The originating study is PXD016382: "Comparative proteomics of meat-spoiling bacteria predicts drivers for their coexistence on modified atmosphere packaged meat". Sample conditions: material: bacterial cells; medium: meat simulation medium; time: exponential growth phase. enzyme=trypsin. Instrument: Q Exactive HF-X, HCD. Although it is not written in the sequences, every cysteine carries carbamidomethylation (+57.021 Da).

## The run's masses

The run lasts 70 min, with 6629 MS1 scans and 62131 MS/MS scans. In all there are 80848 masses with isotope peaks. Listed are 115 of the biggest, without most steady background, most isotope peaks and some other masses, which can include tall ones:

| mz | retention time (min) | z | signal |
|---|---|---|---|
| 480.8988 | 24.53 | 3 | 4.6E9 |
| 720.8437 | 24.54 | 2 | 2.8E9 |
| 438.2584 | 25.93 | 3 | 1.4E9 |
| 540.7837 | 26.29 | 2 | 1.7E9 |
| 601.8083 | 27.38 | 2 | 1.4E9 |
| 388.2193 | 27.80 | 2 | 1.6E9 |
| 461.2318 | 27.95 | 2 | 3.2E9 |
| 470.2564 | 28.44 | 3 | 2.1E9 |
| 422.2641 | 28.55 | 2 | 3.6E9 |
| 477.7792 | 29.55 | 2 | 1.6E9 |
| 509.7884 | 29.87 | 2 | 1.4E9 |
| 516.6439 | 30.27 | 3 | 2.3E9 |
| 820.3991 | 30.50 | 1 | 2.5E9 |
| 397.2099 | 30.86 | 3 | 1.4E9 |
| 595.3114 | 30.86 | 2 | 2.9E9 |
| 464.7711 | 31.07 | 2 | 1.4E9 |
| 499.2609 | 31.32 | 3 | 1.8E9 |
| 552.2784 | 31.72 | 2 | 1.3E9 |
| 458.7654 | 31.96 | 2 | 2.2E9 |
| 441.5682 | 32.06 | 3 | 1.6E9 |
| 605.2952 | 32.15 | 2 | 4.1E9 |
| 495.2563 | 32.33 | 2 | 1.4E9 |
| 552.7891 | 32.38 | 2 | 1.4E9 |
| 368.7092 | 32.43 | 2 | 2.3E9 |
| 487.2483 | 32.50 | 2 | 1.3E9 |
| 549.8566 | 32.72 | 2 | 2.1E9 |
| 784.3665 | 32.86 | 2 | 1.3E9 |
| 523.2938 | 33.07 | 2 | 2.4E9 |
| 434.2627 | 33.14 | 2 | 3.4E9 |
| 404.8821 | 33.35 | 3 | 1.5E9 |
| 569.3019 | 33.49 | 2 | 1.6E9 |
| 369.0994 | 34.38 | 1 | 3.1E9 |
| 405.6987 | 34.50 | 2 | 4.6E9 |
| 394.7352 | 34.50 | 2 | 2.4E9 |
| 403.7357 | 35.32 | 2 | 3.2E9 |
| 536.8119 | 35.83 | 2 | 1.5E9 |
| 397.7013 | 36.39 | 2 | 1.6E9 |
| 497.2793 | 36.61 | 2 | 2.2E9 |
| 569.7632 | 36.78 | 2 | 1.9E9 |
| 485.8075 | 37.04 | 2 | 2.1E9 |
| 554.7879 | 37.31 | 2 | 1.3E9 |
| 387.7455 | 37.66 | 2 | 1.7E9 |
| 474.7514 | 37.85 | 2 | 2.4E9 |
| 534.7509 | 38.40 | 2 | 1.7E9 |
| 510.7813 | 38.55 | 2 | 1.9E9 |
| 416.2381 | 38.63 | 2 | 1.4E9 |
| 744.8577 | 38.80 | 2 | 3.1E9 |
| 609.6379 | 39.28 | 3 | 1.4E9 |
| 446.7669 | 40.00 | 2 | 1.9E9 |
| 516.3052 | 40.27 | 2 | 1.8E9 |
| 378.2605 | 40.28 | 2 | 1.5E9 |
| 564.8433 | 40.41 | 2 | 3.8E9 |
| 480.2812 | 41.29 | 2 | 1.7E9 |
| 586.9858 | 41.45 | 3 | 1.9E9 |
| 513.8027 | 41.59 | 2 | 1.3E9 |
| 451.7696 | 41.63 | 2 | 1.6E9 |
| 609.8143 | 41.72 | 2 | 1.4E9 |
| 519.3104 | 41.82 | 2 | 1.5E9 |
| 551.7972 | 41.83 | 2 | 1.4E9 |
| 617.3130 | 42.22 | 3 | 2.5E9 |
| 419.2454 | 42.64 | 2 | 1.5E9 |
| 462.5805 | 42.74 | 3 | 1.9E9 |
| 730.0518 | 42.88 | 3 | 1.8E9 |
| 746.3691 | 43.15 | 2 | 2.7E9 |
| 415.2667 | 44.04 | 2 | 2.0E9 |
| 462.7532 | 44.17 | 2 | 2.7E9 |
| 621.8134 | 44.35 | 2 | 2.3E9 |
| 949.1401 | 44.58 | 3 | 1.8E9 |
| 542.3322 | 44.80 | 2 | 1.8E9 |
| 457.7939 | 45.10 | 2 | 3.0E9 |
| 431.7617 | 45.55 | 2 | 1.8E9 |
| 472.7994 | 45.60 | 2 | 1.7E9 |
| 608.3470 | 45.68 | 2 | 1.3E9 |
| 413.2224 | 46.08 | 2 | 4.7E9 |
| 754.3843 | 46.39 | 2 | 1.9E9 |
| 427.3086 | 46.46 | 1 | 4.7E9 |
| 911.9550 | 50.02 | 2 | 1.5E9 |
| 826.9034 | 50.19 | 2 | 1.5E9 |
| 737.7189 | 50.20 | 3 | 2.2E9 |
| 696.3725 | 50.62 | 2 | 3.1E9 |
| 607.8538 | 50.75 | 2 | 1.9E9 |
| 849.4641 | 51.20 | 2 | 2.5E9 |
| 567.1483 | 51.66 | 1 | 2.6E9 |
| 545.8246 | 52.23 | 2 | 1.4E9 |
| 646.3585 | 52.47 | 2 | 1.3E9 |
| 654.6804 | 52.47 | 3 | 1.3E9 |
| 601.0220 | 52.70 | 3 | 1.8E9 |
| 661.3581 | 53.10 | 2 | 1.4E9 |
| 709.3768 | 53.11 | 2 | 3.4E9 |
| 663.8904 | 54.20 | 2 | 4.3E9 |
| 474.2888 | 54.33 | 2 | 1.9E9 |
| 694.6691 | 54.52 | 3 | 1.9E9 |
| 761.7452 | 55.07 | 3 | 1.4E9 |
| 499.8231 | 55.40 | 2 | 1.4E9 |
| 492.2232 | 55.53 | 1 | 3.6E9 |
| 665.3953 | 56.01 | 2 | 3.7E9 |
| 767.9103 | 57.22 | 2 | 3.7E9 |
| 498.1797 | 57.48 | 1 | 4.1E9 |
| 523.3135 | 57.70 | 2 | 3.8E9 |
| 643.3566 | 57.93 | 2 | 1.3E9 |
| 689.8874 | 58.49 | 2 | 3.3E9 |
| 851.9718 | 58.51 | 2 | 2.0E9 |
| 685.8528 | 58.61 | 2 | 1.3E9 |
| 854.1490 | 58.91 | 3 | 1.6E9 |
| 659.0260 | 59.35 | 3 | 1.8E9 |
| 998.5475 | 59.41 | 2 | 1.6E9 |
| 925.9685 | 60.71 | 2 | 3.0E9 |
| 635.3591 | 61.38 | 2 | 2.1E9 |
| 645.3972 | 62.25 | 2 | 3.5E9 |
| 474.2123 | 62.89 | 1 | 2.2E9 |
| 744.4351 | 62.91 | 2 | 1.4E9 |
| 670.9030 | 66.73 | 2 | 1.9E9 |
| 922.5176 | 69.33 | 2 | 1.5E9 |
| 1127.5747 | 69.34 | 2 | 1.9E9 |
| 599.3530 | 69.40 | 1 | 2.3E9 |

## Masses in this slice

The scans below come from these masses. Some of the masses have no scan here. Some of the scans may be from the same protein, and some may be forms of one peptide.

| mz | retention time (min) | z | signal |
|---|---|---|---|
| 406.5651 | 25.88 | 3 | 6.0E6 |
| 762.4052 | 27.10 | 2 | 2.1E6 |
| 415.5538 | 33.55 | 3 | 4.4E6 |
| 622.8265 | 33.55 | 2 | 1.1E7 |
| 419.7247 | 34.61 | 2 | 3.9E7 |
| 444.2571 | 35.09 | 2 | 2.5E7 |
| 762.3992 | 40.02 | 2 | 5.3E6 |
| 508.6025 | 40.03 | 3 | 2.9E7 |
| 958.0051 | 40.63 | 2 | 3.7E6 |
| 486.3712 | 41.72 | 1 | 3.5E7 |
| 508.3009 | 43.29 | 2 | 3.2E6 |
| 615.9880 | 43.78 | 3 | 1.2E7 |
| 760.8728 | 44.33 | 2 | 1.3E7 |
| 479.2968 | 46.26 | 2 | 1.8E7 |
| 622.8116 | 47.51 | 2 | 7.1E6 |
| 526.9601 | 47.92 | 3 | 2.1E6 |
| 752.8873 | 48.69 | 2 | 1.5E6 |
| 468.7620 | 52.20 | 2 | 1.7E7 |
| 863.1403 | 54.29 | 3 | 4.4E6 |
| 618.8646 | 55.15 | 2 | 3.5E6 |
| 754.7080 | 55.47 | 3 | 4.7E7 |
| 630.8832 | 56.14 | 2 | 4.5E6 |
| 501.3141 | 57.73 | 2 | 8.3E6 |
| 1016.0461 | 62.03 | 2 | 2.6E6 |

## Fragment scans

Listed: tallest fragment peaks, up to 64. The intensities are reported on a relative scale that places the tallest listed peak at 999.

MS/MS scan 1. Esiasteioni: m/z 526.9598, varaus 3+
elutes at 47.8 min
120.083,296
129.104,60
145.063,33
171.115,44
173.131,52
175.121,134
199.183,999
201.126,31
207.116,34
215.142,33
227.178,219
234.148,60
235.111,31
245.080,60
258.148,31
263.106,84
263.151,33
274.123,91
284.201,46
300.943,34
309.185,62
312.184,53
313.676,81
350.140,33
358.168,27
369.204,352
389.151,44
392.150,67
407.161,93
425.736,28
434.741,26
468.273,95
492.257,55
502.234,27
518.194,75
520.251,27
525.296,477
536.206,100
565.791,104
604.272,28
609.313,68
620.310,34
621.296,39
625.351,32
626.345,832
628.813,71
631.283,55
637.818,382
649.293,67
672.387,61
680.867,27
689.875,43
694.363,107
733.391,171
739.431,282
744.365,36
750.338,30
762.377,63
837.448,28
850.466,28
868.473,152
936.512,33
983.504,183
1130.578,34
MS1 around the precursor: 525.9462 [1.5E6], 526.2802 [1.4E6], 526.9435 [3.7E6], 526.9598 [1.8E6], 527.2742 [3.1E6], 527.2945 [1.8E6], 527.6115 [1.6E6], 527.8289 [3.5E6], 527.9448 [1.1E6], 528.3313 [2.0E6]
Peaks accounted for:
| m/z | ion |
|---|---|
| 234.148 | y2 |
| 837.448 | y7 |
| 936.512 | y8 |
| 625.351 | y11 2+ |
| 689.875 | y12 2+ |
| 733.391 | y13 2+ |
| 201.126 | b2 |
| 129.104 | y1-H2O |
| 680.867 | y12-H2O 2+ |
| 173.131 | a2 |
| 120.083 | imm F |
Possible peptides: {"ISEGQKVDFDLLSK": "90%"}
Source protein: DUF1801 domain-containing protein (RAK27_01085, A0AAW9JX18)

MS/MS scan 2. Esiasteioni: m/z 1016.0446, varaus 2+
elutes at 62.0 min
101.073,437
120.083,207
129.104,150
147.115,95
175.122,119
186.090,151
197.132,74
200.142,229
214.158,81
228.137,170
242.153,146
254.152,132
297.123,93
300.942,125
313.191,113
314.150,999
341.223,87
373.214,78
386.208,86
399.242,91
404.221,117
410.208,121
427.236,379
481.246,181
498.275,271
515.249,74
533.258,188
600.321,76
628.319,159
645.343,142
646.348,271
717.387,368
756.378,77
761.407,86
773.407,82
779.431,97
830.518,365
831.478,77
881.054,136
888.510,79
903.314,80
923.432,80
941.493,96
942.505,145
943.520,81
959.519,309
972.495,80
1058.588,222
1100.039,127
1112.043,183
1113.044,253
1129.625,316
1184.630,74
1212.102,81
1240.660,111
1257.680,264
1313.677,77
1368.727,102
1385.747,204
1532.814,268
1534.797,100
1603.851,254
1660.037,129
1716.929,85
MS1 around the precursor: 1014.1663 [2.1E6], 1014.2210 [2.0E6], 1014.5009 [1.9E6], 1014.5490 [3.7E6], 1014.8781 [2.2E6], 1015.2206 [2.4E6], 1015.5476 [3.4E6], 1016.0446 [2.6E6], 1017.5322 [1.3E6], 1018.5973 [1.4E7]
Peaks accounted for:
| m/z | ion |
|---|---|
| 147.115 | y1 |
| 404.221 | y3 |
| 533.258 | y4 |
| 646.348 | y5 |
| 717.387 | y6 |
| 959.519 | y8 |
| 1058.588 | y9 |
| 1129.625 | y10 |
| 1257.680 | y11 |
| 1385.747 | y12 |
| 1532.814 | y13 |
| 1603.851 | y14 |
| 1716.929 | y15 |
| 186.090 | b2 |
| 314.150 | b3 |
| 427.236 | b4 |
| 498.275 | b5 |
| 645.343 | b6 |
| 773.407 | b7 |
| 972.495 | b9 |
| 129.104 | y1-H2O |
| 386.208 | y3-H2O |
| 515.249 | y4-H2O |
| 1240.660 | y11-NH3 |
| 1368.727 | y12-NH3 |
| 297.123 | b3-NH3 |
| 410.208 | b4-NH3 |
| 481.246 | b5-NH3 |
| 628.319 | b6-NH3 |
| 756.378 | b7-NH3 |
| 399.242 | a4 |
| 214.158 | int. QL-CO |
| 242.153 | int. QL |
| 313.191 | int. AQL |
| 101.073 | imm Q |
| 120.083 | imm F |
Possible peptides: {"NAQLAFQQAVEIALEQEK at M+1": "99%"}
Source protein: Universal stress protein (RAK27_11550, A0AAW9K6G6)

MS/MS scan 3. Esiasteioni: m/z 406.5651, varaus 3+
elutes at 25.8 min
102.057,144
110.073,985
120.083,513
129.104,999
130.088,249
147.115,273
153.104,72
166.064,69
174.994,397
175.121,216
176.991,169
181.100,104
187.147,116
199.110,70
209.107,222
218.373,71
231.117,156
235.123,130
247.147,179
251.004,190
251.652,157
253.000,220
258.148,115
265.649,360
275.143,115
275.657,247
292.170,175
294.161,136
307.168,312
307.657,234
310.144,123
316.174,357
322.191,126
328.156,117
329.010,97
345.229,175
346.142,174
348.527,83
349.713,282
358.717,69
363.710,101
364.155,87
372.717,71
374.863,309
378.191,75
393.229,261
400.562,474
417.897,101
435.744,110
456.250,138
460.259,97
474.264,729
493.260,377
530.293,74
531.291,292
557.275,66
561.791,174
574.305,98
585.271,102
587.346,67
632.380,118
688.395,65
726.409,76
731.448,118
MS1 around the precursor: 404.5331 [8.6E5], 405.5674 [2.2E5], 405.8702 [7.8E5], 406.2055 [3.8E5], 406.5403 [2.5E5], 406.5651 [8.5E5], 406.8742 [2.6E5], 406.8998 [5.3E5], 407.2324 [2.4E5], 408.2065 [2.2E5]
Peaks accounted for:
| m/z | ion |
|---|---|
| 147.115 | y1 |
| 474.264 | y4 |
| 587.346 | y5 |
| 688.395 | y6 |
| 209.107 | b2 |
| 322.191 | b3 |
| 393.229 | b4 |
| 530.293 | b5 |
| 265.649 | b5 2+ |
| 316.174 | b6 2+ |
| 372.717 | b7 2+ |
| 129.104 | y1-H2O |
| 130.088 | y1-NH3 |
| 258.148 | y2-H2O |
| 456.250 | y4-H2O |
| 307.168 | b6-H2O 2+ |
| 726.409 | b7-H2O |
| 363.710 | b7-H2O 2+ |
| 400.562 | parent-H2O 3+ |
| 310.144 | int. PTE-H2O |
| 328.156 | int. PTE |
| 102.057 | imm E |
| 110.073 | imm H |
Possible peptides: {"HAIAHTIPTEK": "99%"}
Source protein: Universal stress protein (RAK27_11550, A0AAW9K6G6)

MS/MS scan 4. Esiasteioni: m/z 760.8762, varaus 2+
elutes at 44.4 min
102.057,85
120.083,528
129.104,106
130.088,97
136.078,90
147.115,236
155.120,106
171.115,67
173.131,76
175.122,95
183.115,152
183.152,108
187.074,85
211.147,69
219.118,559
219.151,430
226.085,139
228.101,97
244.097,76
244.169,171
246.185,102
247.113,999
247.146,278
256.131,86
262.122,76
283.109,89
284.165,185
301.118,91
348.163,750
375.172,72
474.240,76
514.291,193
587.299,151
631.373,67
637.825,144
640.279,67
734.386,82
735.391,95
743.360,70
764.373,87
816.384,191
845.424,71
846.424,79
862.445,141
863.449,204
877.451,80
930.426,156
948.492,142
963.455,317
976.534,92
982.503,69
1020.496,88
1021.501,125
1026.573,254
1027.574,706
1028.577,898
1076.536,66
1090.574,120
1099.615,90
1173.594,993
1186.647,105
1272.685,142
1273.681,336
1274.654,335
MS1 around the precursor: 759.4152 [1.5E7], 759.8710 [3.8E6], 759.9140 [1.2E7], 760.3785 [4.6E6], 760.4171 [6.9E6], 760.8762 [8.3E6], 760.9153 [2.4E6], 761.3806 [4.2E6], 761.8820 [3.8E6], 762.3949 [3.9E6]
Peaks accounted for:
| m/z | ion |
|---|---|
| 147.115 | y1 |
| 244.169 | y2 |
| 816.384 | y7 |
| 963.455 | y8 |
| 1076.536 | y9 |
| 1173.594 | y10 |
| 587.299 | y10 2+ |
| 1274.654 | y11 |
| 637.825 | y11 2+ |
| 247.113 | b2 |
| 348.163 | b3 |
| 129.104 | y1-H2O |
| 130.088 | y1-NH3 |
| 183.115 | b2-CH4SO |
| 284.165 | b3-CH4SO |
| 219.118 | a2 |
| 183.152 | int. PI-CO |
| 187.074 | int. GE |
| 211.147 | int. PI |
| 102.057 | imm E |
| 120.083 | imm F |
Possible peptides: {"M[Oxidation]VTPIFGEQEEPK": "99%"}
Source protein: VOC family protein (RAK27_09415, A0AAW9K6J8)

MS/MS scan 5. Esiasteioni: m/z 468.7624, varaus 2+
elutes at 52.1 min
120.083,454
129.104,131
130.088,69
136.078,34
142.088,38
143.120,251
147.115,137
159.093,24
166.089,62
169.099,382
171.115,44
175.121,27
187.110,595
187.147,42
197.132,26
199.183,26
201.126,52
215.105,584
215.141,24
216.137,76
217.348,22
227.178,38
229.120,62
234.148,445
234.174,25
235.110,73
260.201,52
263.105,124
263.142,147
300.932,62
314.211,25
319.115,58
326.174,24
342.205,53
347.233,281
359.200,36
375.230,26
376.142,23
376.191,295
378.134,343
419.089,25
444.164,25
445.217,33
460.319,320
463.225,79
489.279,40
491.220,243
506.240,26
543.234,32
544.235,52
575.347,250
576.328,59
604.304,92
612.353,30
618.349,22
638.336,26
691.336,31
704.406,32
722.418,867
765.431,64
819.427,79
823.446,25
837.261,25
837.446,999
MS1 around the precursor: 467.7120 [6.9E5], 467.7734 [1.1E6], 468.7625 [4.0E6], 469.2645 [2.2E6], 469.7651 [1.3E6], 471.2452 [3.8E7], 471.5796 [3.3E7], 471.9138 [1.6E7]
Peaks accounted for:
| m/z | ion |
|---|---|
| 147.115 | y1 |
| 234.148 | y2 |
| 347.233 | y3 |
| 460.319 | y4 |
| 575.347 | y5 |
| 722.418 | y6 |
| 837.446 | y7 |
| 215.105 | b2 |
| 129.104 | y1-H2O |
| 130.088 | y1-NH3 |
| 216.137 | y2-H2O |
| 704.406 | y6-H2O |
| 819.427 | y7-H2O |
| 187.110 | a2 |
| 199.183 | int. LL-CO |
| 201.126 | int. LS |
| 227.178 | int. LL |
| 229.120 | int. DL |
| 235.110 | int. DF-CO |
| 263.105 | int. DF |
| 314.211 | int. LLS |
| 342.205 | int. DLL |
| 376.191 | int. FDL |
| 378.134 | int. DFD |
| 489.279 | int. FDLL |
| 491.220 | int. DFDL |
| 120.083 | imm F |
Possible peptides: {"VDFDLLSK": "99%"}
Source protein: DUF1801 domain-containing protein (RAK27_01085, A0AAW9JX18)

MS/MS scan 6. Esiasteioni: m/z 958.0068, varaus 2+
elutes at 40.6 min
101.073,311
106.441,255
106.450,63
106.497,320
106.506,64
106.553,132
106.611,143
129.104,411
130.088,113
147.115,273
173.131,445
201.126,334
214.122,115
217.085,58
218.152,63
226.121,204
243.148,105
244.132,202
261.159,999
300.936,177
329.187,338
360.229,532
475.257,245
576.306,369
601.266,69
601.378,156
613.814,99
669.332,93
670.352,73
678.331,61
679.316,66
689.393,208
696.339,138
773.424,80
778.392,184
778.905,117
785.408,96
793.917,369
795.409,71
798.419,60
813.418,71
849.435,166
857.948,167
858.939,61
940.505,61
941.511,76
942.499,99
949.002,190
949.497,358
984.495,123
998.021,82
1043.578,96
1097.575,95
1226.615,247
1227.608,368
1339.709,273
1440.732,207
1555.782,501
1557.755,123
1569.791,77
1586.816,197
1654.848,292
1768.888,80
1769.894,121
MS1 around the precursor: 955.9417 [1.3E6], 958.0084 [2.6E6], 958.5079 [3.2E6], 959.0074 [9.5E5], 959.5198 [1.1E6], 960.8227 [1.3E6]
Peaks accounted for:
| m/z | ion |
|---|---|
| 147.115 | y1 |
| 218.152 | y2 |
| 984.495 | y9 |
| 1097.575 | y10 |
| 1226.615 | y11 |
| 613.814 | y11 2+ |
| 1339.709 | y12 |
| 670.352 | y12 2+ |
| 857.948 | y15 2+ |
| 201.126 | b2 |
| 576.306 | b5 |
| 689.393 | b6 |
| 849.435 | b15 2+ |
| 1768.888 | b16 |
| 129.104 | y1-H2O |
| 130.088 | y1-NH3 |
| 173.131 | a2 |
| 949.002 | parent-H2O 2+ |
| 949.497 | parent-NH3 2+ |
| 1227.608 | y11 iso1 |
| 1769.894 | b16 iso1 |
Possible peptides: {"SIDIFIEIRADESAHAK": "35%", "SIDIIFEIRADESAHAK": "20%", "other": "45%"}

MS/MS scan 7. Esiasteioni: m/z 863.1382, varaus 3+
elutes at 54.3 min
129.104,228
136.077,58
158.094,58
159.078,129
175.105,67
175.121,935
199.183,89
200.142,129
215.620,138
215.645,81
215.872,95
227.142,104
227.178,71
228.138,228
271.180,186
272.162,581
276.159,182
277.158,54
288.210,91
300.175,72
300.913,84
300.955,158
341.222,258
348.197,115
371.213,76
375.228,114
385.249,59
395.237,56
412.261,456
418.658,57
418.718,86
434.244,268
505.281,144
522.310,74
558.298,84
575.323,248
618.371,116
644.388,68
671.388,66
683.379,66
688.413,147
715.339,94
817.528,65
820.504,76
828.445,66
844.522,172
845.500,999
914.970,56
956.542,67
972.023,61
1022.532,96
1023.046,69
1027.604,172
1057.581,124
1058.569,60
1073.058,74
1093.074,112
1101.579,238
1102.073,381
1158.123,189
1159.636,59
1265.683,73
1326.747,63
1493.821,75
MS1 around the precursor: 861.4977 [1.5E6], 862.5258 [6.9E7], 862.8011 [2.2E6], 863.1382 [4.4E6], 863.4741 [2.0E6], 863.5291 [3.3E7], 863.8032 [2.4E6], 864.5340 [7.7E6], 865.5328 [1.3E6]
Peaks accounted for:
| m/z | ion |
|---|---|
| 276.159 | y2 |
| 375.228 | y3 |
| 1057.581 | y9 |
| 1265.683 | y11 |
| 972.023 | y17 2+ |
| 1073.058 | y19 2+ |
| 1101.579 | y20 2+ |
| 1158.123 | y21 2+ |
| 159.078 | b2 |
| 272.162 | b3 |
| 385.249 | b4 |
| 1093.074 | y20-NH3 2+ |
| 136.077 | imm Y |
| 1102.073 | y20 2+ iso1 |
Possible peptides: {"SAILGTTTSYVVQHAPCNVLVVKE at M+1": "90%"}
Source protein: Universal stress protein (RAK27_11550, A0AAW9K6G6)

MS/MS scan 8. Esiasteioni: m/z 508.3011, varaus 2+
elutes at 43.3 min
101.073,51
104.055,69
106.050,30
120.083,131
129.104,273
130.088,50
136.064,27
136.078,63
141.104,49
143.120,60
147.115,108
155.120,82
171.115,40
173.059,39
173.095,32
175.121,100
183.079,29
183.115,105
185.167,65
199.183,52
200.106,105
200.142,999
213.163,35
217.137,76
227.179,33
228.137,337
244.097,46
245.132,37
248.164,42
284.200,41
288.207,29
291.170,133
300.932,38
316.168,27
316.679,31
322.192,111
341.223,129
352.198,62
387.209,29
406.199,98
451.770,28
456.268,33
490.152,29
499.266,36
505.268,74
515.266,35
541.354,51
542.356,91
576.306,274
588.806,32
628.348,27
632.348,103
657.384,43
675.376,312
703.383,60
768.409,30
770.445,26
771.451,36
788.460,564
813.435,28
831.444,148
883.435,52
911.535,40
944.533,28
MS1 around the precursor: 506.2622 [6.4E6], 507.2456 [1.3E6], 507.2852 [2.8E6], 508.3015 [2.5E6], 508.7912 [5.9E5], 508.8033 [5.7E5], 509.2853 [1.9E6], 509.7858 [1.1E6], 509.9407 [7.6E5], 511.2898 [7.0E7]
Peaks accounted for:
| m/z | ion |
|---|---|
| 147.115 | y1 |
| 291.170 | y3 |
| 406.199 | y4 |
| 505.268 | y5 |
| 576.306 | y6 |
| 675.376 | y7 |
| 788.460 | y8 |
| 228.137 | b2 |
| 341.223 | b3 |
| 129.104 | y1-H2O |
| 130.088 | y1-NH3 |
| 770.445 | y8-H2O |
| 200.142 | a2 |
| 143.120 | int. VA-CO |
| 171.115 | int. VA |
| 173.059 | int. DG |
| 185.167 | int. LV-CO |
| 199.183 | int. IL-CO |
| 213.163 | int. LV |
| 227.179 | int. IL |
| 284.200 | int. LVA |
Possible peptides: {"NILVAVDGSK": "99%"}
Source protein: Universal stress protein (RAK27_11550, A0AAW9K6G6)

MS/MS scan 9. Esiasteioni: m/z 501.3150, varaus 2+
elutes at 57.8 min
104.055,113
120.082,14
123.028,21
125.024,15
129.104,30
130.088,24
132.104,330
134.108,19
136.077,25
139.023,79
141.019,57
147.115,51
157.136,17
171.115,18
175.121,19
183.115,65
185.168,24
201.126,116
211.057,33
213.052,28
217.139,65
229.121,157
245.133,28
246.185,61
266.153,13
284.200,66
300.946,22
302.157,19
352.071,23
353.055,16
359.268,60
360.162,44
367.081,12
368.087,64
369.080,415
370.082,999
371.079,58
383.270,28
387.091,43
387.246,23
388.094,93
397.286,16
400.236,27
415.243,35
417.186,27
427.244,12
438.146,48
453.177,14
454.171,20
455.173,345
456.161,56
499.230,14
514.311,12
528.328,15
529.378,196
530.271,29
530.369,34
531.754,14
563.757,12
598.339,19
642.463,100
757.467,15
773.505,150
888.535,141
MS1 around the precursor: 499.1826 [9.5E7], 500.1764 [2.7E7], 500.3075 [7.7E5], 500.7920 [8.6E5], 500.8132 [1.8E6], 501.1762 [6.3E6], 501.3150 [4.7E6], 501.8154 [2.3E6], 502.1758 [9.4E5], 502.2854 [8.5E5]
Peaks accounted for:
| m/z | ion |
|---|---|
| 147.115 | y1 |
| 246.185 | y2 |
| 359.268 | y3 |
| 529.378 | y5 |
| 642.463 | y6 |
| 773.505 | y7 |
| 888.535 | y8 |
| 229.121 | b2 |
| 360.162 | b3 |
| 530.271 | b5 |
| 129.104 | y1-H2O |
| 130.088 | y1-NH3 |
| 201.126 | a2 |
| 284.200 | int. IGI |
| 302.157 | int. MIG |
| 383.270 | int. GIIV |
| 397.286 | int. IGII |
| 415.243 | int. MIGI |
| 417.186 | int. DMIG |
| 104.055 | imm M |
Possible peptides: {"LDMIGIIVK": "99%"}
Source protein: VOC family protein (RAK27_09415, A0AAW9K6J8)

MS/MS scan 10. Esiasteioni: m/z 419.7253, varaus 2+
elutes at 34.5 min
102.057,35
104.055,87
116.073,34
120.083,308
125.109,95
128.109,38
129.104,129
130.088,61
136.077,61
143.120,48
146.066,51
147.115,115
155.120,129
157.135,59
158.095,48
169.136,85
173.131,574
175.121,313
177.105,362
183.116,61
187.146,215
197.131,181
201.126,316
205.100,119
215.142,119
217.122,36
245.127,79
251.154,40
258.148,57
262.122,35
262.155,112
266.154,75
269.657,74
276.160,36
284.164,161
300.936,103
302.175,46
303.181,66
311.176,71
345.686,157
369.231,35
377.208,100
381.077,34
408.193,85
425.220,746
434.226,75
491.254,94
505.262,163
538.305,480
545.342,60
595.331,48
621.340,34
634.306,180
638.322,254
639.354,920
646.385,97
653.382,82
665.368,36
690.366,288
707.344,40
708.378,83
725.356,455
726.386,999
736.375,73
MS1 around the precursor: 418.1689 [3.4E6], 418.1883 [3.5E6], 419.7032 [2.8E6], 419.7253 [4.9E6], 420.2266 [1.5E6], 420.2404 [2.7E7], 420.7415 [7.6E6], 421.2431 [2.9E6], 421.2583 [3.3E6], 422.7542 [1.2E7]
Peaks accounted for:
| m/z | ion |
|---|---|
| 147.115 | y1 |
| 276.160 | y2 |
| 377.208 | y3 |
| 491.254 | y4 |
| 638.322 | y5 |
| 725.356 | y6 |
| 201.126 | b2 |
| 129.104 | y1-H2O |
| 130.088 | y1-NH3 |
| 258.148 | y2-H2O |
| 707.344 | y6-H2O |
| 183.116 | b2-H2O |
| 173.131 | a2 |
| 102.057 | imm E |
| 120.083 | imm F |
Possible peptides: {"LSFNTEK": "95%"}
Source protein: VOC family protein (RAK27_09415, A0AAW9K6J8)
Another precursor seems to contribute: GFEAMGAR, 2+, precursor 419.70. Ions: y1 175.121, b2 205.100, y3 303.181, y4 434.226, y5 505.262, y6 634.306

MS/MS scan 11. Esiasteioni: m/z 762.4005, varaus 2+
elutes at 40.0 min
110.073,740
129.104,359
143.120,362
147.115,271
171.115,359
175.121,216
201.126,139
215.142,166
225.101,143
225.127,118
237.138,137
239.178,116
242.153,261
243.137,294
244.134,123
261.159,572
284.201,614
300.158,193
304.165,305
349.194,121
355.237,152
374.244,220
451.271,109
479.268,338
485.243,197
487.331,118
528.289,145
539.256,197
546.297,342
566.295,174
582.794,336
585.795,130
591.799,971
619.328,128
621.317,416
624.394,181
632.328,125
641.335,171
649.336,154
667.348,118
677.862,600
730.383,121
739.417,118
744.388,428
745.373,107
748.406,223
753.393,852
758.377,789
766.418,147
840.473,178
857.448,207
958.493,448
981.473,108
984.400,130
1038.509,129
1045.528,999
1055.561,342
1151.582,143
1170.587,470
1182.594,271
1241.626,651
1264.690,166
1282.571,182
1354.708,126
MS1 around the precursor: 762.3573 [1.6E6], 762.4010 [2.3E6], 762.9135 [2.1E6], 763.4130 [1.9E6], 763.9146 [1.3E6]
Peaks accounted for:
| m/z | ion |
|---|---|
| 175.121 | y1 |
| 304.165 | y2 |
| 546.297 | y4 |
| 758.377 | y6 |
| 857.448 | y7 |
| 958.493 | y8 |
| 1045.528 | y9 |
| 1182.594 | y10 |
| 591.799 | y10 2+ |
| 641.335 | y11 2+ |
| 243.137 | b2 |
| 479.268 | b4 |
| 566.295 | b5 |
| 667.348 | b6 |
| 766.418 | b7 |
| 528.289 | y4-H2O |
| 582.794 | y10-H2O 2+ |
| 632.328 | y11-H2O 2+ |
| 225.127 | b2-H2O |
| 649.336 | b6-H2O |
| 748.406 | b7-H2O |
| 215.142 | a2 |
| 451.271 | a4 |
| 753.393 | parent-H2O 2+ |
| 201.126 | int. TV |
| 225.101 | int. HS |
| 237.138 | int. VH |
| 110.073 | imm H |
Possible peptides: {"ELVHSTVPDIEER": "99%"}
Source protein: DUF1801 domain-containing protein (RAK27_01085, A0AAW9JX18)

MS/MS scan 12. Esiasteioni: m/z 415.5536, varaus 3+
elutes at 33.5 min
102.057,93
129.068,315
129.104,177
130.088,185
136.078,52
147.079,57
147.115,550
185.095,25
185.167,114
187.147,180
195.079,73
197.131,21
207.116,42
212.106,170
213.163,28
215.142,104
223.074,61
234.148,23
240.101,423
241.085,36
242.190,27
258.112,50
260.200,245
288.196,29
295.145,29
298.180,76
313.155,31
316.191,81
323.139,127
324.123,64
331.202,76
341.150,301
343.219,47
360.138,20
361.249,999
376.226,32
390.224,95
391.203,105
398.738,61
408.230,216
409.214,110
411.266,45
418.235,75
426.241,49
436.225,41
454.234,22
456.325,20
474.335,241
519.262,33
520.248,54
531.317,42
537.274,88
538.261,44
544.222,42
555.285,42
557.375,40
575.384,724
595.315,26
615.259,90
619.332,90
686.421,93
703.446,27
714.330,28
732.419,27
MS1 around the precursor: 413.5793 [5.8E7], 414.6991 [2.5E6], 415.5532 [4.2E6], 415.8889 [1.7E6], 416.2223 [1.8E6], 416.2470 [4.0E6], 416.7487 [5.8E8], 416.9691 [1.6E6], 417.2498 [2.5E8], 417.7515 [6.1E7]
Peaks accounted for:
| m/z | ion |
|---|---|
| 147.115 | y1 |
| 234.148 | y2 |
| 331.202 | y3 |
| 418.235 | y4 |
| 531.317 | y5 |
| 544.222 | b5 |
| 615.259 | b6 |
| 714.330 | b7 |
| 129.104 | y1-H2O |
| 130.088 | y1-NH3 |
| 136.078 | imm Y |
Possible peptides: {"DGHYAAVISPSK": "99%"}
Source protein: DUF1801 domain-containing protein (RAK27_01085, A0AAW9JX18)

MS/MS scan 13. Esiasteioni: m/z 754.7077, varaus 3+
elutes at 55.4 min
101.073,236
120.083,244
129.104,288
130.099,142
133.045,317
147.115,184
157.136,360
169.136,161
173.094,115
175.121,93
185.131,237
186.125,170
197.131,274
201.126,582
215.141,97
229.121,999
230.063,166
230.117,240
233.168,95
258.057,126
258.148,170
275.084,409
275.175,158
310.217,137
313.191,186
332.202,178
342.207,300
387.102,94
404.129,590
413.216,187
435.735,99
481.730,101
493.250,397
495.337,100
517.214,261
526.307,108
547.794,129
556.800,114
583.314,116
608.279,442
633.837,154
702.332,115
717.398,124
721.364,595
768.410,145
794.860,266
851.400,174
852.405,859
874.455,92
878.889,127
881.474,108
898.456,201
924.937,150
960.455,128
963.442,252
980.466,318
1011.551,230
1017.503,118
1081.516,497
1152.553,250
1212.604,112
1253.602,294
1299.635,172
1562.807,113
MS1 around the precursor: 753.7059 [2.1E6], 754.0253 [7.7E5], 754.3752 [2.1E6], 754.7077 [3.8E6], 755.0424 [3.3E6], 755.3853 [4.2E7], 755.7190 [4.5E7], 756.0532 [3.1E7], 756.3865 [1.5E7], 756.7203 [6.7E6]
Peaks accounted for:
| m/z | ion |
|---|---|
| 147.115 | y1 |
| 413.216 | y3 |
| 526.307 | y4 |
| 768.410 | y6 |
| 1212.604 | y10 |
| 1299.635 | y11 |
| 794.860 | y13 2+ |
| 851.400 | y14 2+ |
| 924.937 | y15 2+ |
| 960.455 | y16 2+ |
| 1081.516 | y18 2+ |
| 229.121 | b2 |
| 342.207 | b3 |
| 129.104 | y1-H2O |
| 258.148 | y2-H2O |
| 201.126 | a2 |
| 332.202 | int. LAF |
| 101.073 | imm Q |
| 120.083 | imm F |
| 133.045 | imm C(cam) |
Possible peptides: {"VELAFLCESSDELNQLHEK at M+1": "99%"}
Source protein: VOC family protein (RAK27_09415, A0AAW9K6J8)

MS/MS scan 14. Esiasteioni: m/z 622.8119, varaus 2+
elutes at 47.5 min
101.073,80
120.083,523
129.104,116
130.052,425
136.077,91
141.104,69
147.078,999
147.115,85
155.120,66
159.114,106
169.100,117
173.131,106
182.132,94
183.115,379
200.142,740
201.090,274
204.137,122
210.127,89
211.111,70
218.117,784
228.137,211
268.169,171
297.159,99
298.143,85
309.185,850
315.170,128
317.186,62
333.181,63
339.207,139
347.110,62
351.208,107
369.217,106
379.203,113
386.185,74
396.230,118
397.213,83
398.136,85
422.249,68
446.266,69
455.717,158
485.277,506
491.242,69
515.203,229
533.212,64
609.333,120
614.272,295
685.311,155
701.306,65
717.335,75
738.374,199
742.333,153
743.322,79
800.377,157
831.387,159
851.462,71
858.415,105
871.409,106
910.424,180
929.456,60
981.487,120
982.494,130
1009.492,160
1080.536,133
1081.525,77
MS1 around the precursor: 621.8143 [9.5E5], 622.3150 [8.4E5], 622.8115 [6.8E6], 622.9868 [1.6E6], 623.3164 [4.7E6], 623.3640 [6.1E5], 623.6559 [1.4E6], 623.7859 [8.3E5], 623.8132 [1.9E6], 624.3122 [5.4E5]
Peaks accounted for:
| m/z | ion |
|---|---|
| 147.078 | y1 |
| 317.186 | y3 |
| 701.306 | b6 |
| 800.377 | b7 |
| 130.052 | y1-NH3 |
| 910.424 | b8-H2O |
| 455.717 | b8-H2O 2+ |
| 1080.536 | b10-H2O |
| 1081.525 | b10-NH3 |
| 136.077 | imm Y |
Possible peptides: {"TGQNYHVQGIQ": "25%", "other": "75%"}
Source protein: DUF5626 domain-containing protein (BN424_mp0038, A0A1Z5AWX5), if the peptide is right

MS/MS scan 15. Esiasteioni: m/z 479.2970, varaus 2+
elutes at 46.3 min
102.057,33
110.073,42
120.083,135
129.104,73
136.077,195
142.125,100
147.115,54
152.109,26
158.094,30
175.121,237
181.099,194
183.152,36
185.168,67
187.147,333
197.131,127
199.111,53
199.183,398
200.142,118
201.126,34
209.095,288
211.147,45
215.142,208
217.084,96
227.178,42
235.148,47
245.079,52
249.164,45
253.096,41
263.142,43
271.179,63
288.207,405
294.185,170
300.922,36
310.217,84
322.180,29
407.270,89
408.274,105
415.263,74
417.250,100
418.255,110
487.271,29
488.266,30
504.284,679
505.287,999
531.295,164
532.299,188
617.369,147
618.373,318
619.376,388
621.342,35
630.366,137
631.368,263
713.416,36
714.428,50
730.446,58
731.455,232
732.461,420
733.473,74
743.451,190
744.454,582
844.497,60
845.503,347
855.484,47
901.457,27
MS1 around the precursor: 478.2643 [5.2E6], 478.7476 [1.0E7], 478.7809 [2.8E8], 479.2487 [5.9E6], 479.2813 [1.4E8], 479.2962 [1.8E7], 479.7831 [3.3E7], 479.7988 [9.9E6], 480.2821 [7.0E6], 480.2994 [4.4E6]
Peaks accounted for:
| m/z | ion |
|---|---|
| 175.121 | y1 |
| 288.207 | y2 |
| 417.250 | y3 |
| 531.295 | y4 |
| 630.366 | y5 |
| 743.451 | y6 |
| 844.497 | y7 |
| 215.142 | b2 |
| 158.094 | y1-NH3 |
| 271.179 | y2-NH3 |
| 197.131 | b2-H2O |
| 310.217 | b3-H2O |
| 187.147 | a2 |
| 102.057 | imm E |
Possible peptides: {"ITLVNELR": "99%"}
Source protein: DUF1801 domain-containing protein (RAK27_01085, A0AAW9JX18)

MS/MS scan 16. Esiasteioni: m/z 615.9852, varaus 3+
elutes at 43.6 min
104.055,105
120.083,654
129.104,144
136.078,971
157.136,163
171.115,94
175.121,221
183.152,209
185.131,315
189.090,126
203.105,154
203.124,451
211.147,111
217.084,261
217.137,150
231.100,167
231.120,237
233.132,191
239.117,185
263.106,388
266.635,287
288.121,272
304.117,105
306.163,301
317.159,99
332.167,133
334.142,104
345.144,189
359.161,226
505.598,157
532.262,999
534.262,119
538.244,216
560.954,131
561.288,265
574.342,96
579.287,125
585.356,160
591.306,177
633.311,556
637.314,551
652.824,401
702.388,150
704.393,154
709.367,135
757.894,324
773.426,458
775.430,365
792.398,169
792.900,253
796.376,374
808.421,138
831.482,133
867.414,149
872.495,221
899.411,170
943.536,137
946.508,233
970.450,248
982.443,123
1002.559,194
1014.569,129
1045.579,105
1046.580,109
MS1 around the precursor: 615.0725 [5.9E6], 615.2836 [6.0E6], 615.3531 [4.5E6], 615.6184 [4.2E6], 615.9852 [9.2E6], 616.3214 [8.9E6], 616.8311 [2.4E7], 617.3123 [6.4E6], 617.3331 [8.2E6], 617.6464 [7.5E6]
Peaks accounted for:
| m/z | ion |
|---|---|
| 175.121 | y1 |
| 585.356 | y5 |
| 579.287 | y10 2+ |
| 652.824 | y11 2+ |
| 709.367 | y12 2+ |
| 757.894 | y13 2+ |
| 505.598 | y13 3+ |
| 808.421 | y14 2+ |
| 231.120 | b2 |
| 332.167 | b3 |
| 203.124 | a2 |
| 104.055 | imm M |
| 120.083 | imm F |
Possible peptides: {"MVTPIFGEQEEPKGQR": "90%"}
Source protein: VOC family protein (RAK27_09415, A0AAW9K6J8)
Another precursor seems to contribute: SEAAVADEVLAR, 2+, precursor 615.83. Ions: b2 217.084, b3 288.121, b4 359.161, y6 702.388, y7 773.426, y8 872.495, y9 943.536, y10 1014.569

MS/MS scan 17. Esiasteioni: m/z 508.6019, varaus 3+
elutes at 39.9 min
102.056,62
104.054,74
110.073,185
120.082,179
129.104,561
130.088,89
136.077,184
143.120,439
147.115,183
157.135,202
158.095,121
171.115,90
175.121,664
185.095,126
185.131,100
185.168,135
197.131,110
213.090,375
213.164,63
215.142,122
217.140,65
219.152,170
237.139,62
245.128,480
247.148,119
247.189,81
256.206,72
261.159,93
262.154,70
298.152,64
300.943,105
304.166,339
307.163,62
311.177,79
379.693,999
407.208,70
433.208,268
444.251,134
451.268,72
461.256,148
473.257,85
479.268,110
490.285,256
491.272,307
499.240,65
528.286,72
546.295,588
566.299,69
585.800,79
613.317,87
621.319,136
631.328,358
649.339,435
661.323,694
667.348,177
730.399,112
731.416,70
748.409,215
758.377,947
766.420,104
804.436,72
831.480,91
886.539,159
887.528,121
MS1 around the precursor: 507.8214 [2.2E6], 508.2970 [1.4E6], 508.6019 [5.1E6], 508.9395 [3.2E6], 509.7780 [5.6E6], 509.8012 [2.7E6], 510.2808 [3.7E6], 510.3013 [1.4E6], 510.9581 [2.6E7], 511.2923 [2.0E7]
Same neutral mass as scan 11, at another charge and at about the same time. Shared peaks include that scan's b4, b5, b6, b7, y1, y2, y4 and y6.
Peaks accounted for:
| m/z | ion |
|---|---|
| 175.121 | y1 |
| 304.166 | y2 |
| 433.208 | y3 |
| 546.295 | y4 |
| 661.323 | y5 |
| 758.377 | y6 |
| 379.693 | y6 2+ |
| 479.268 | b4 |
| 566.299 | b5 |
| 667.348 | b6 |
| 766.420 | b7 |
| 158.095 | y1-NH3 |
| 528.286 | y4-H2O |
| 461.256 | b4-H2O |
| 649.339 | b6-H2O |
| 748.409 | b7-H2O |
| 102.056 | a1 |
| 215.142 | a2 |
| 185.095 | int. PD-CO |
| 185.168 | int. LV-CO |
| 197.131 | int. VP |
| 213.090 | int. PD |
| 213.164 | int. LV |
| 237.139 | int. VH |
| 110.073 | imm H |
Possible peptides: {"ELVHSTVPDIEER": "99%"}
Source protein: DUF1801 domain-containing protein (RAK27_01085, A0AAW9JX18)

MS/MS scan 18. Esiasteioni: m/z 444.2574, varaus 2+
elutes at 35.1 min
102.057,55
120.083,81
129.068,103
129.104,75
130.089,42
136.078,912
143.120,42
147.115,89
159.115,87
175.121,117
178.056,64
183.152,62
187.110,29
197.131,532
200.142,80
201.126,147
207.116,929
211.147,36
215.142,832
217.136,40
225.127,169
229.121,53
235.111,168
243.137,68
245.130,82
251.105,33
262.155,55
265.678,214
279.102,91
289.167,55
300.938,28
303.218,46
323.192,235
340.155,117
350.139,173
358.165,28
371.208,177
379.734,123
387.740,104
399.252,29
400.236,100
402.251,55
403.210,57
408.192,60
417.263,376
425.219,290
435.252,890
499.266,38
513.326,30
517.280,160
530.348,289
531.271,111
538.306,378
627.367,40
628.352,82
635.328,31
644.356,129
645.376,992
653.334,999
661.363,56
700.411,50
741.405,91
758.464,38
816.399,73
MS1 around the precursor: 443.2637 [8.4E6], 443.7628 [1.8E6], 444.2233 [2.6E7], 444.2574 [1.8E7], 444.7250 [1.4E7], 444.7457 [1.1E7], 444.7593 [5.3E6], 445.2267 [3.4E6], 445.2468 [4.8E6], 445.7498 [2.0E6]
Peaks accounted for:
| m/z | ion |
|---|---|
| 147.115 | y1 |
| 303.218 | y2 |
| 530.348 | y4 |
| 265.678 | y4 2+ |
| 645.376 | y5 |
| 323.192 | y5 2+ |
| 758.464 | y6 |
| 379.734 | y6 2+ |
| 243.137 | b2 |
| 358.165 | b3 |
| 741.405 | b6 |
| 129.104 | y1-H2O |
| 130.089 | y1-NH3 |
| 513.326 | y4-NH3 |
| 627.367 | y5-H2O |
| 628.352 | y5-NH3 |
| 225.127 | b2-H2O |
| 340.155 | b3-H2O |
| 102.057 | a1 |
| 215.142 | a2 |
| 435.252 | parent-H2O 2+ |
| 499.266 | int. DNLR |
Possible peptides: {"ELDNLRK": "55%", "ELDLNRK": "15%", "other": "30%"}
Source protein: Uncharacterized protein (MX635_13845, A0AAW8RCG8), if the peptide is right

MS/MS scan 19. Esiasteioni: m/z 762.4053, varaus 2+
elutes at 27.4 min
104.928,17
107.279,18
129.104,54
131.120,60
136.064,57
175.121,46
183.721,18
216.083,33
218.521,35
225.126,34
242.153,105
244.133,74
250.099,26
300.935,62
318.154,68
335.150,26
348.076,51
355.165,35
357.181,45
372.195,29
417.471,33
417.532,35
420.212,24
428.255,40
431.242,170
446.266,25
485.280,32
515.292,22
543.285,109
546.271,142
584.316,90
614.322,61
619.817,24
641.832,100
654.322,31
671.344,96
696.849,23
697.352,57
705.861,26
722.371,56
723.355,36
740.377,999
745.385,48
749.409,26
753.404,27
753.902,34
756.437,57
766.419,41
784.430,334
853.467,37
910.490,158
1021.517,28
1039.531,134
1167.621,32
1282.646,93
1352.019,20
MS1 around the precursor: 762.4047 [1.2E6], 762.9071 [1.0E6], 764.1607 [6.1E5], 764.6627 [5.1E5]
Peaks accounted for: no ion series assigned
Possible peptides: no peptide assigned

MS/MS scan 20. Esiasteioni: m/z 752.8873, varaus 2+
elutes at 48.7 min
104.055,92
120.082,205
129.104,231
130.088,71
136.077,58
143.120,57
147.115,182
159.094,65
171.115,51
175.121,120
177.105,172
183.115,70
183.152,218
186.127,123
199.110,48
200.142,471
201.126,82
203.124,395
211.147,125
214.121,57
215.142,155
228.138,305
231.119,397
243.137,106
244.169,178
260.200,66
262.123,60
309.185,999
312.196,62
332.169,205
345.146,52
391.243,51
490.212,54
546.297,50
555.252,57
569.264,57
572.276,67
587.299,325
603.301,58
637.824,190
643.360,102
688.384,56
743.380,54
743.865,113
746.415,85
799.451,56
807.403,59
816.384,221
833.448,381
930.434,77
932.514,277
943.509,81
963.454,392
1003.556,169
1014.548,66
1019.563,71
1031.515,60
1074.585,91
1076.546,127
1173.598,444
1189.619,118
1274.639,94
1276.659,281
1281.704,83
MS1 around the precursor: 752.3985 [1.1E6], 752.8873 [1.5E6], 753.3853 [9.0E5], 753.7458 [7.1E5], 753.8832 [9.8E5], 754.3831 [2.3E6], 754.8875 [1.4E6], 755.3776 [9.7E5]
Against scan 4, the neutral mass is about 15.98 Da lighter. Shared peaks include scan 4's y2, y7, y8, y9, y10, y10 2+, y11 and y11 2+.
Peaks accounted for:
| m/z | ion |
|---|---|
| 147.115 | y1 |
| 244.169 | y2 |
| 816.384 | y7 |
| 963.454 | y8 |
| 1076.546 | y9 |
| 1173.598 | y10 |
| 587.299 | y10 2+ |
| 1274.639 | y11 |
| 637.824 | y11 2+ |
| 231.119 | b2 |
| 332.169 | b3 |
| 129.104 | y1-H2O |
| 130.088 | y1-NH3 |
| 203.124 | a2 |
| 312.196 | int. TPI |
| 104.055 | imm M |
| 120.082 | imm F |
Possible peptides: {"MVTPIFGEQEEPK": "90%"}
Source protein: VOC family protein (RAK27_09415, A0AAW9K6J8)
Another precursor seems to contribute: NLSDAAVSTVEIER, 2+, precursor 752.40. Ions: y1 175.121, b2 228.138, y4 546.297, b6 572.276, y6 746.415, y7 833.448, y8 932.514, y9 1003.556, y11 1189.619, y12 1276.659

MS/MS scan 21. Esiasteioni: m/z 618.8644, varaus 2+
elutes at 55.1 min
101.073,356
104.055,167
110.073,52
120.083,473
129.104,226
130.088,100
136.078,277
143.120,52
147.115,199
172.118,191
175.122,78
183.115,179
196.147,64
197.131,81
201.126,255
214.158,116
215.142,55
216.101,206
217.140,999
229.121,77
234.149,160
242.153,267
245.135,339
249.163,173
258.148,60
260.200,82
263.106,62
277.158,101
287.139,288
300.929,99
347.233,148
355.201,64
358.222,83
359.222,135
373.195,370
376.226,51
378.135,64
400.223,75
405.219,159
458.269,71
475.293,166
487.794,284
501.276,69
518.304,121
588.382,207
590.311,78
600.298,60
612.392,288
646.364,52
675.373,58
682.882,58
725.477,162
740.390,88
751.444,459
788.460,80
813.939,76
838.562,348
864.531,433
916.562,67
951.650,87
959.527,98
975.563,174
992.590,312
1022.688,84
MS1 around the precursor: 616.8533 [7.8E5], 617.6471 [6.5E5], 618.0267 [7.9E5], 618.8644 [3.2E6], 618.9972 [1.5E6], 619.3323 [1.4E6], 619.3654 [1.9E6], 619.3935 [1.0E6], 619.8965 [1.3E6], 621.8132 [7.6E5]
Peaks accounted for:
| m/z | ion |
|---|---|
| 147.115 | y1 |
| 234.149 | y2 |
| 347.233 | y3 |
| 475.293 | y4 |
| 588.382 | y5 |
| 751.444 | y6 |
| 376.226 | y6 2+ |
| 864.531 | y7 |
| 992.590 | y8 |
| 245.135 | b2 |
| 373.195 | b3 |
| 129.104 | y1-H2O |
| 130.088 | y1-NH3 |
| 458.269 | y4-NH3 |
| 975.563 | y8-NH3 |
| 487.794 | y8-H2O 2+ |
| 217.140 | a2 |
| 183.115 | int. IS-H2O |
| 201.126 | int. IS |
| 214.158 | int. LQ-CO |
| 242.153 | int. LQ |
| 249.163 | int. IY-CO |
| 277.158 | int. IY |
| 405.219 | int. QIY |
| 518.304 | int. LQIY |
| 101.073 | imm Q |
| 104.055 | imm M |
| 136.078 | imm Y |
Possible peptides: {"MLQIYLQISK": "99%"}
Source protein: YdiK family protein (RAK27_09120, A0AAW9JQR0)

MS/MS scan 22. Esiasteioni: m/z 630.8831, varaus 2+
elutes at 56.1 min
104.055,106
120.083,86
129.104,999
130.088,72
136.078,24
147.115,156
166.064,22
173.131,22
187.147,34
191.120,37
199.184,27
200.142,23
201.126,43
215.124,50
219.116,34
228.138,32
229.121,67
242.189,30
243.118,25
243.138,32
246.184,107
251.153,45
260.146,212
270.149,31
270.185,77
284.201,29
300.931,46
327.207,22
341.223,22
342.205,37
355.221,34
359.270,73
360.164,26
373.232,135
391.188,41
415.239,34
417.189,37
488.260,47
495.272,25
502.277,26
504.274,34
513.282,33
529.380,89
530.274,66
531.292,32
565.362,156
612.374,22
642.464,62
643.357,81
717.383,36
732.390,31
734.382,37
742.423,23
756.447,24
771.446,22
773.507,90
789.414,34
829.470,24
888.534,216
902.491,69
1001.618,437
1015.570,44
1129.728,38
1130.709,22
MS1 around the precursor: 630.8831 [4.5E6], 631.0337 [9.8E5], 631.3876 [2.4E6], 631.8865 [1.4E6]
Against scan 9, the neutral mass is about 259.14 Da heavier. The peaks in common include scan 9's y1, y2, y3, y5, y6, y7 and y8. Shifted by that mass: scan 9's b2 to 488.260 (b4 here), b5 to 789.414 (b7 here).
Peaks accounted for:
| m/z | ion |
|---|---|
| 147.115 | y1 |
| 246.184 | y2 |
| 359.270 | y3 |
| 529.380 | y5 |
| 642.464 | y6 |
| 773.507 | y7 |
| 888.534 | y8 |
| 1001.618 | y9 |
| 565.362 | y10 2+ |
| 260.146 | b2 |
| 373.232 | b3 |
| 488.260 | b4 |
| 732.390 | b6 |
| 789.414 | b7 |
| 902.491 | b8 |
| 129.104 | y1-H2O |
| 130.088 | y1-NH3 |
| 243.118 | b2-NH3 |
| 355.221 | b3-H2O |
| 201.126 | int. LD-CO |
| 229.121 | int. LD |
| 242.189 | int. KL |
| 284.201 | int. IGI |
| 360.164 | int. LDM |
| 417.189 | int. DMIG |
| 104.055 | imm M |
Possible peptides: {"MKLDMIGIIVK": "99%"}
Source protein: VOC family protein (RAK27_09415, A0AAW9K6J8)

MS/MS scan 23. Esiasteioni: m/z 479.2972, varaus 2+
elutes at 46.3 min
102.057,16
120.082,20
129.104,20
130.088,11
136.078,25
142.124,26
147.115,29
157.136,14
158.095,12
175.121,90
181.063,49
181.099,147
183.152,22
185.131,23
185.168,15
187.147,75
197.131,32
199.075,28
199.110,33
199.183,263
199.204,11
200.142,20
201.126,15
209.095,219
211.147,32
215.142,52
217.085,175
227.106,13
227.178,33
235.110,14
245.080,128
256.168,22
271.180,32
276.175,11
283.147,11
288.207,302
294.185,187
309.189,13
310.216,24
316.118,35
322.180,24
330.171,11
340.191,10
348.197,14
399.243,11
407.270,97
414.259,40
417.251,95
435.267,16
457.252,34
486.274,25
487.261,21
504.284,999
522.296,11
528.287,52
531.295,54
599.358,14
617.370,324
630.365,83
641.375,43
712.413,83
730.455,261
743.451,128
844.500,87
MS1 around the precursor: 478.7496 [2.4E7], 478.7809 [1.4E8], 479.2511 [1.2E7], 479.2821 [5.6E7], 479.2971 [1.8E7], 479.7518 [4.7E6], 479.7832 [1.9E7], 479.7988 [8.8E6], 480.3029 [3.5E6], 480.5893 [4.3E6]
Same precursor as scan 15 and at about the same time. The peaks in common include scan 15's b2, y1, y2, y3, y4, y5, y6 and y7.
Peaks accounted for:
| m/z | ion |
|---|---|
| 175.121 | y1 |
| 288.207 | y2 |
| 417.251 | y3 |
| 531.295 | y4 |
| 630.365 | y5 |
| 743.451 | y6 |
| 844.500 | y7 |
| 215.142 | b2 |
| 158.095 | y1-NH3 |
| 271.180 | y2-NH3 |
| 399.243 | y3-H2O |
| 197.131 | b2-H2O |
| 310.216 | b3-H2O |
| 187.147 | a2 |
| 102.057 | imm E |
Possible peptides: {"ITLVNELR": "99%"}
Source protein: DUF1801 domain-containing protein (RAK27_01085, A0AAW9JX18)
Another precursor seems to contribute: DEALAYFK, 2+, precursor 478.75. Ions: y1 147.115, b2 245.080, y2 294.185, b3 316.118, y3 457.252, y4 528.287, y5 641.375, y6 712.413

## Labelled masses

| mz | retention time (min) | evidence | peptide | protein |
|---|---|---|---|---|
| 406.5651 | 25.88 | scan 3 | HAIAHTIPTEK | Universal stress protein (A0AAW9K6G6) |
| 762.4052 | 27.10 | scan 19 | unlabelled | - |
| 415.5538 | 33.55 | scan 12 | DGHYAAVISPSK | DUF1801 domain-containing protein (A0AAW9JX18) |
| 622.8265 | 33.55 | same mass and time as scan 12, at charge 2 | DGHYAAVISPSK | DUF1801 domain-containing protein (A0AAW9JX18) |
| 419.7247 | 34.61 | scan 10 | LSFNTEK | VOC family protein (A0AAW9K6J8) |
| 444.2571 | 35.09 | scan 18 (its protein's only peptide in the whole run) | ELDNLRK (uncertain) | Uncharacterized protein (A0AAW8RCG8), if the peptide is right (rests on one peptide) |
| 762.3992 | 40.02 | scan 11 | ELVHSTVPDIEER | DUF1801 domain-containing protein (A0AAW9JX18) |
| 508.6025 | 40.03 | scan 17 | ELVHSTVPDIEER | DUF1801 domain-containing protein (A0AAW9JX18) |
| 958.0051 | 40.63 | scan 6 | SIDIFIEIRADESAHAK (only a guess) | - |
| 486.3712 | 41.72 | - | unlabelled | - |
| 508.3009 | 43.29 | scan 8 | NILVAVDGSK | Universal stress protein (A0AAW9K6G6) |
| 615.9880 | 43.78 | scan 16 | MVTPIFGEQEEPKGQR | VOC family protein (A0AAW9K6J8) |
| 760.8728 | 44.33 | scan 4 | M[Oxidation]VTPIFGEQEEPK | VOC family protein (A0AAW9K6J8) |
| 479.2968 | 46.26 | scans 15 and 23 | ITLVNELR | DUF1801 domain-containing protein (A0AAW9JX18) |
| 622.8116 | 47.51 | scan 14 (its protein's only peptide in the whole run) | TGQNYHVQGIQ (only a guess) | DUF5626 domain-containing protein (A0A1Z5AWX5), if the peptide is right (rests on one peptide) |
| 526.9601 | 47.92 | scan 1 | ISEGQKVDFDLLSK | DUF1801 domain-containing protein (A0AAW9JX18) |
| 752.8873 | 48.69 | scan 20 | MVTPIFGEQEEPK | VOC family protein (A0AAW9K6J8) |
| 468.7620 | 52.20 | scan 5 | VDFDLLSK | DUF1801 domain-containing protein (A0AAW9JX18) |
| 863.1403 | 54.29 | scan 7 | SAILGTTTSYVVQHAPCNVLVVKE at M+1 | Universal stress protein (A0AAW9K6G6) |
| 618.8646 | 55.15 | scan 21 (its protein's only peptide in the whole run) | MLQIYLQISK | YdiK family protein (A0AAW9JQR0) (rests on one peptide) |
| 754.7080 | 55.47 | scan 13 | VELAFLCESSDELNQLHEK at M+1 | VOC family protein (A0AAW9K6J8) |
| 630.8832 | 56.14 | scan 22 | MKLDMIGIIVK | VOC family protein (A0AAW9K6J8) |
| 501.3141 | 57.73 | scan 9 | LDMIGIIVK | VOC family protein (A0AAW9K6J8) |
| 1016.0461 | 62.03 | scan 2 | NAQLAFQQAVEIALEQEK at M+1 | Universal stress protein (A0AAW9K6G6) |

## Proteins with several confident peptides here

- Scans 1, 5, 11, 12, 15, 17 and 23: 5 peptides of DUF1801 domain-containing protein (RAK27_01085, A0AAW9JX18). These scans cover residues 18-38, 49-60 and 90-103 of its 112 residues.
- Scans 2, 3, 7 and 8: 4 peptides of Universal stress protein (RAK27_11550, A0AAW9K6G6). These scans cover residues 7-34, 111-121 and 138-161 of its 161 residues.
- Scans 4, 9, 10, 13, 16, 20 and 22: 6 peptides of VOC family protein (RAK27_09415, A0AAW9K6J8). These scans cover residues 1-11 and 46-87 of its 126 residues.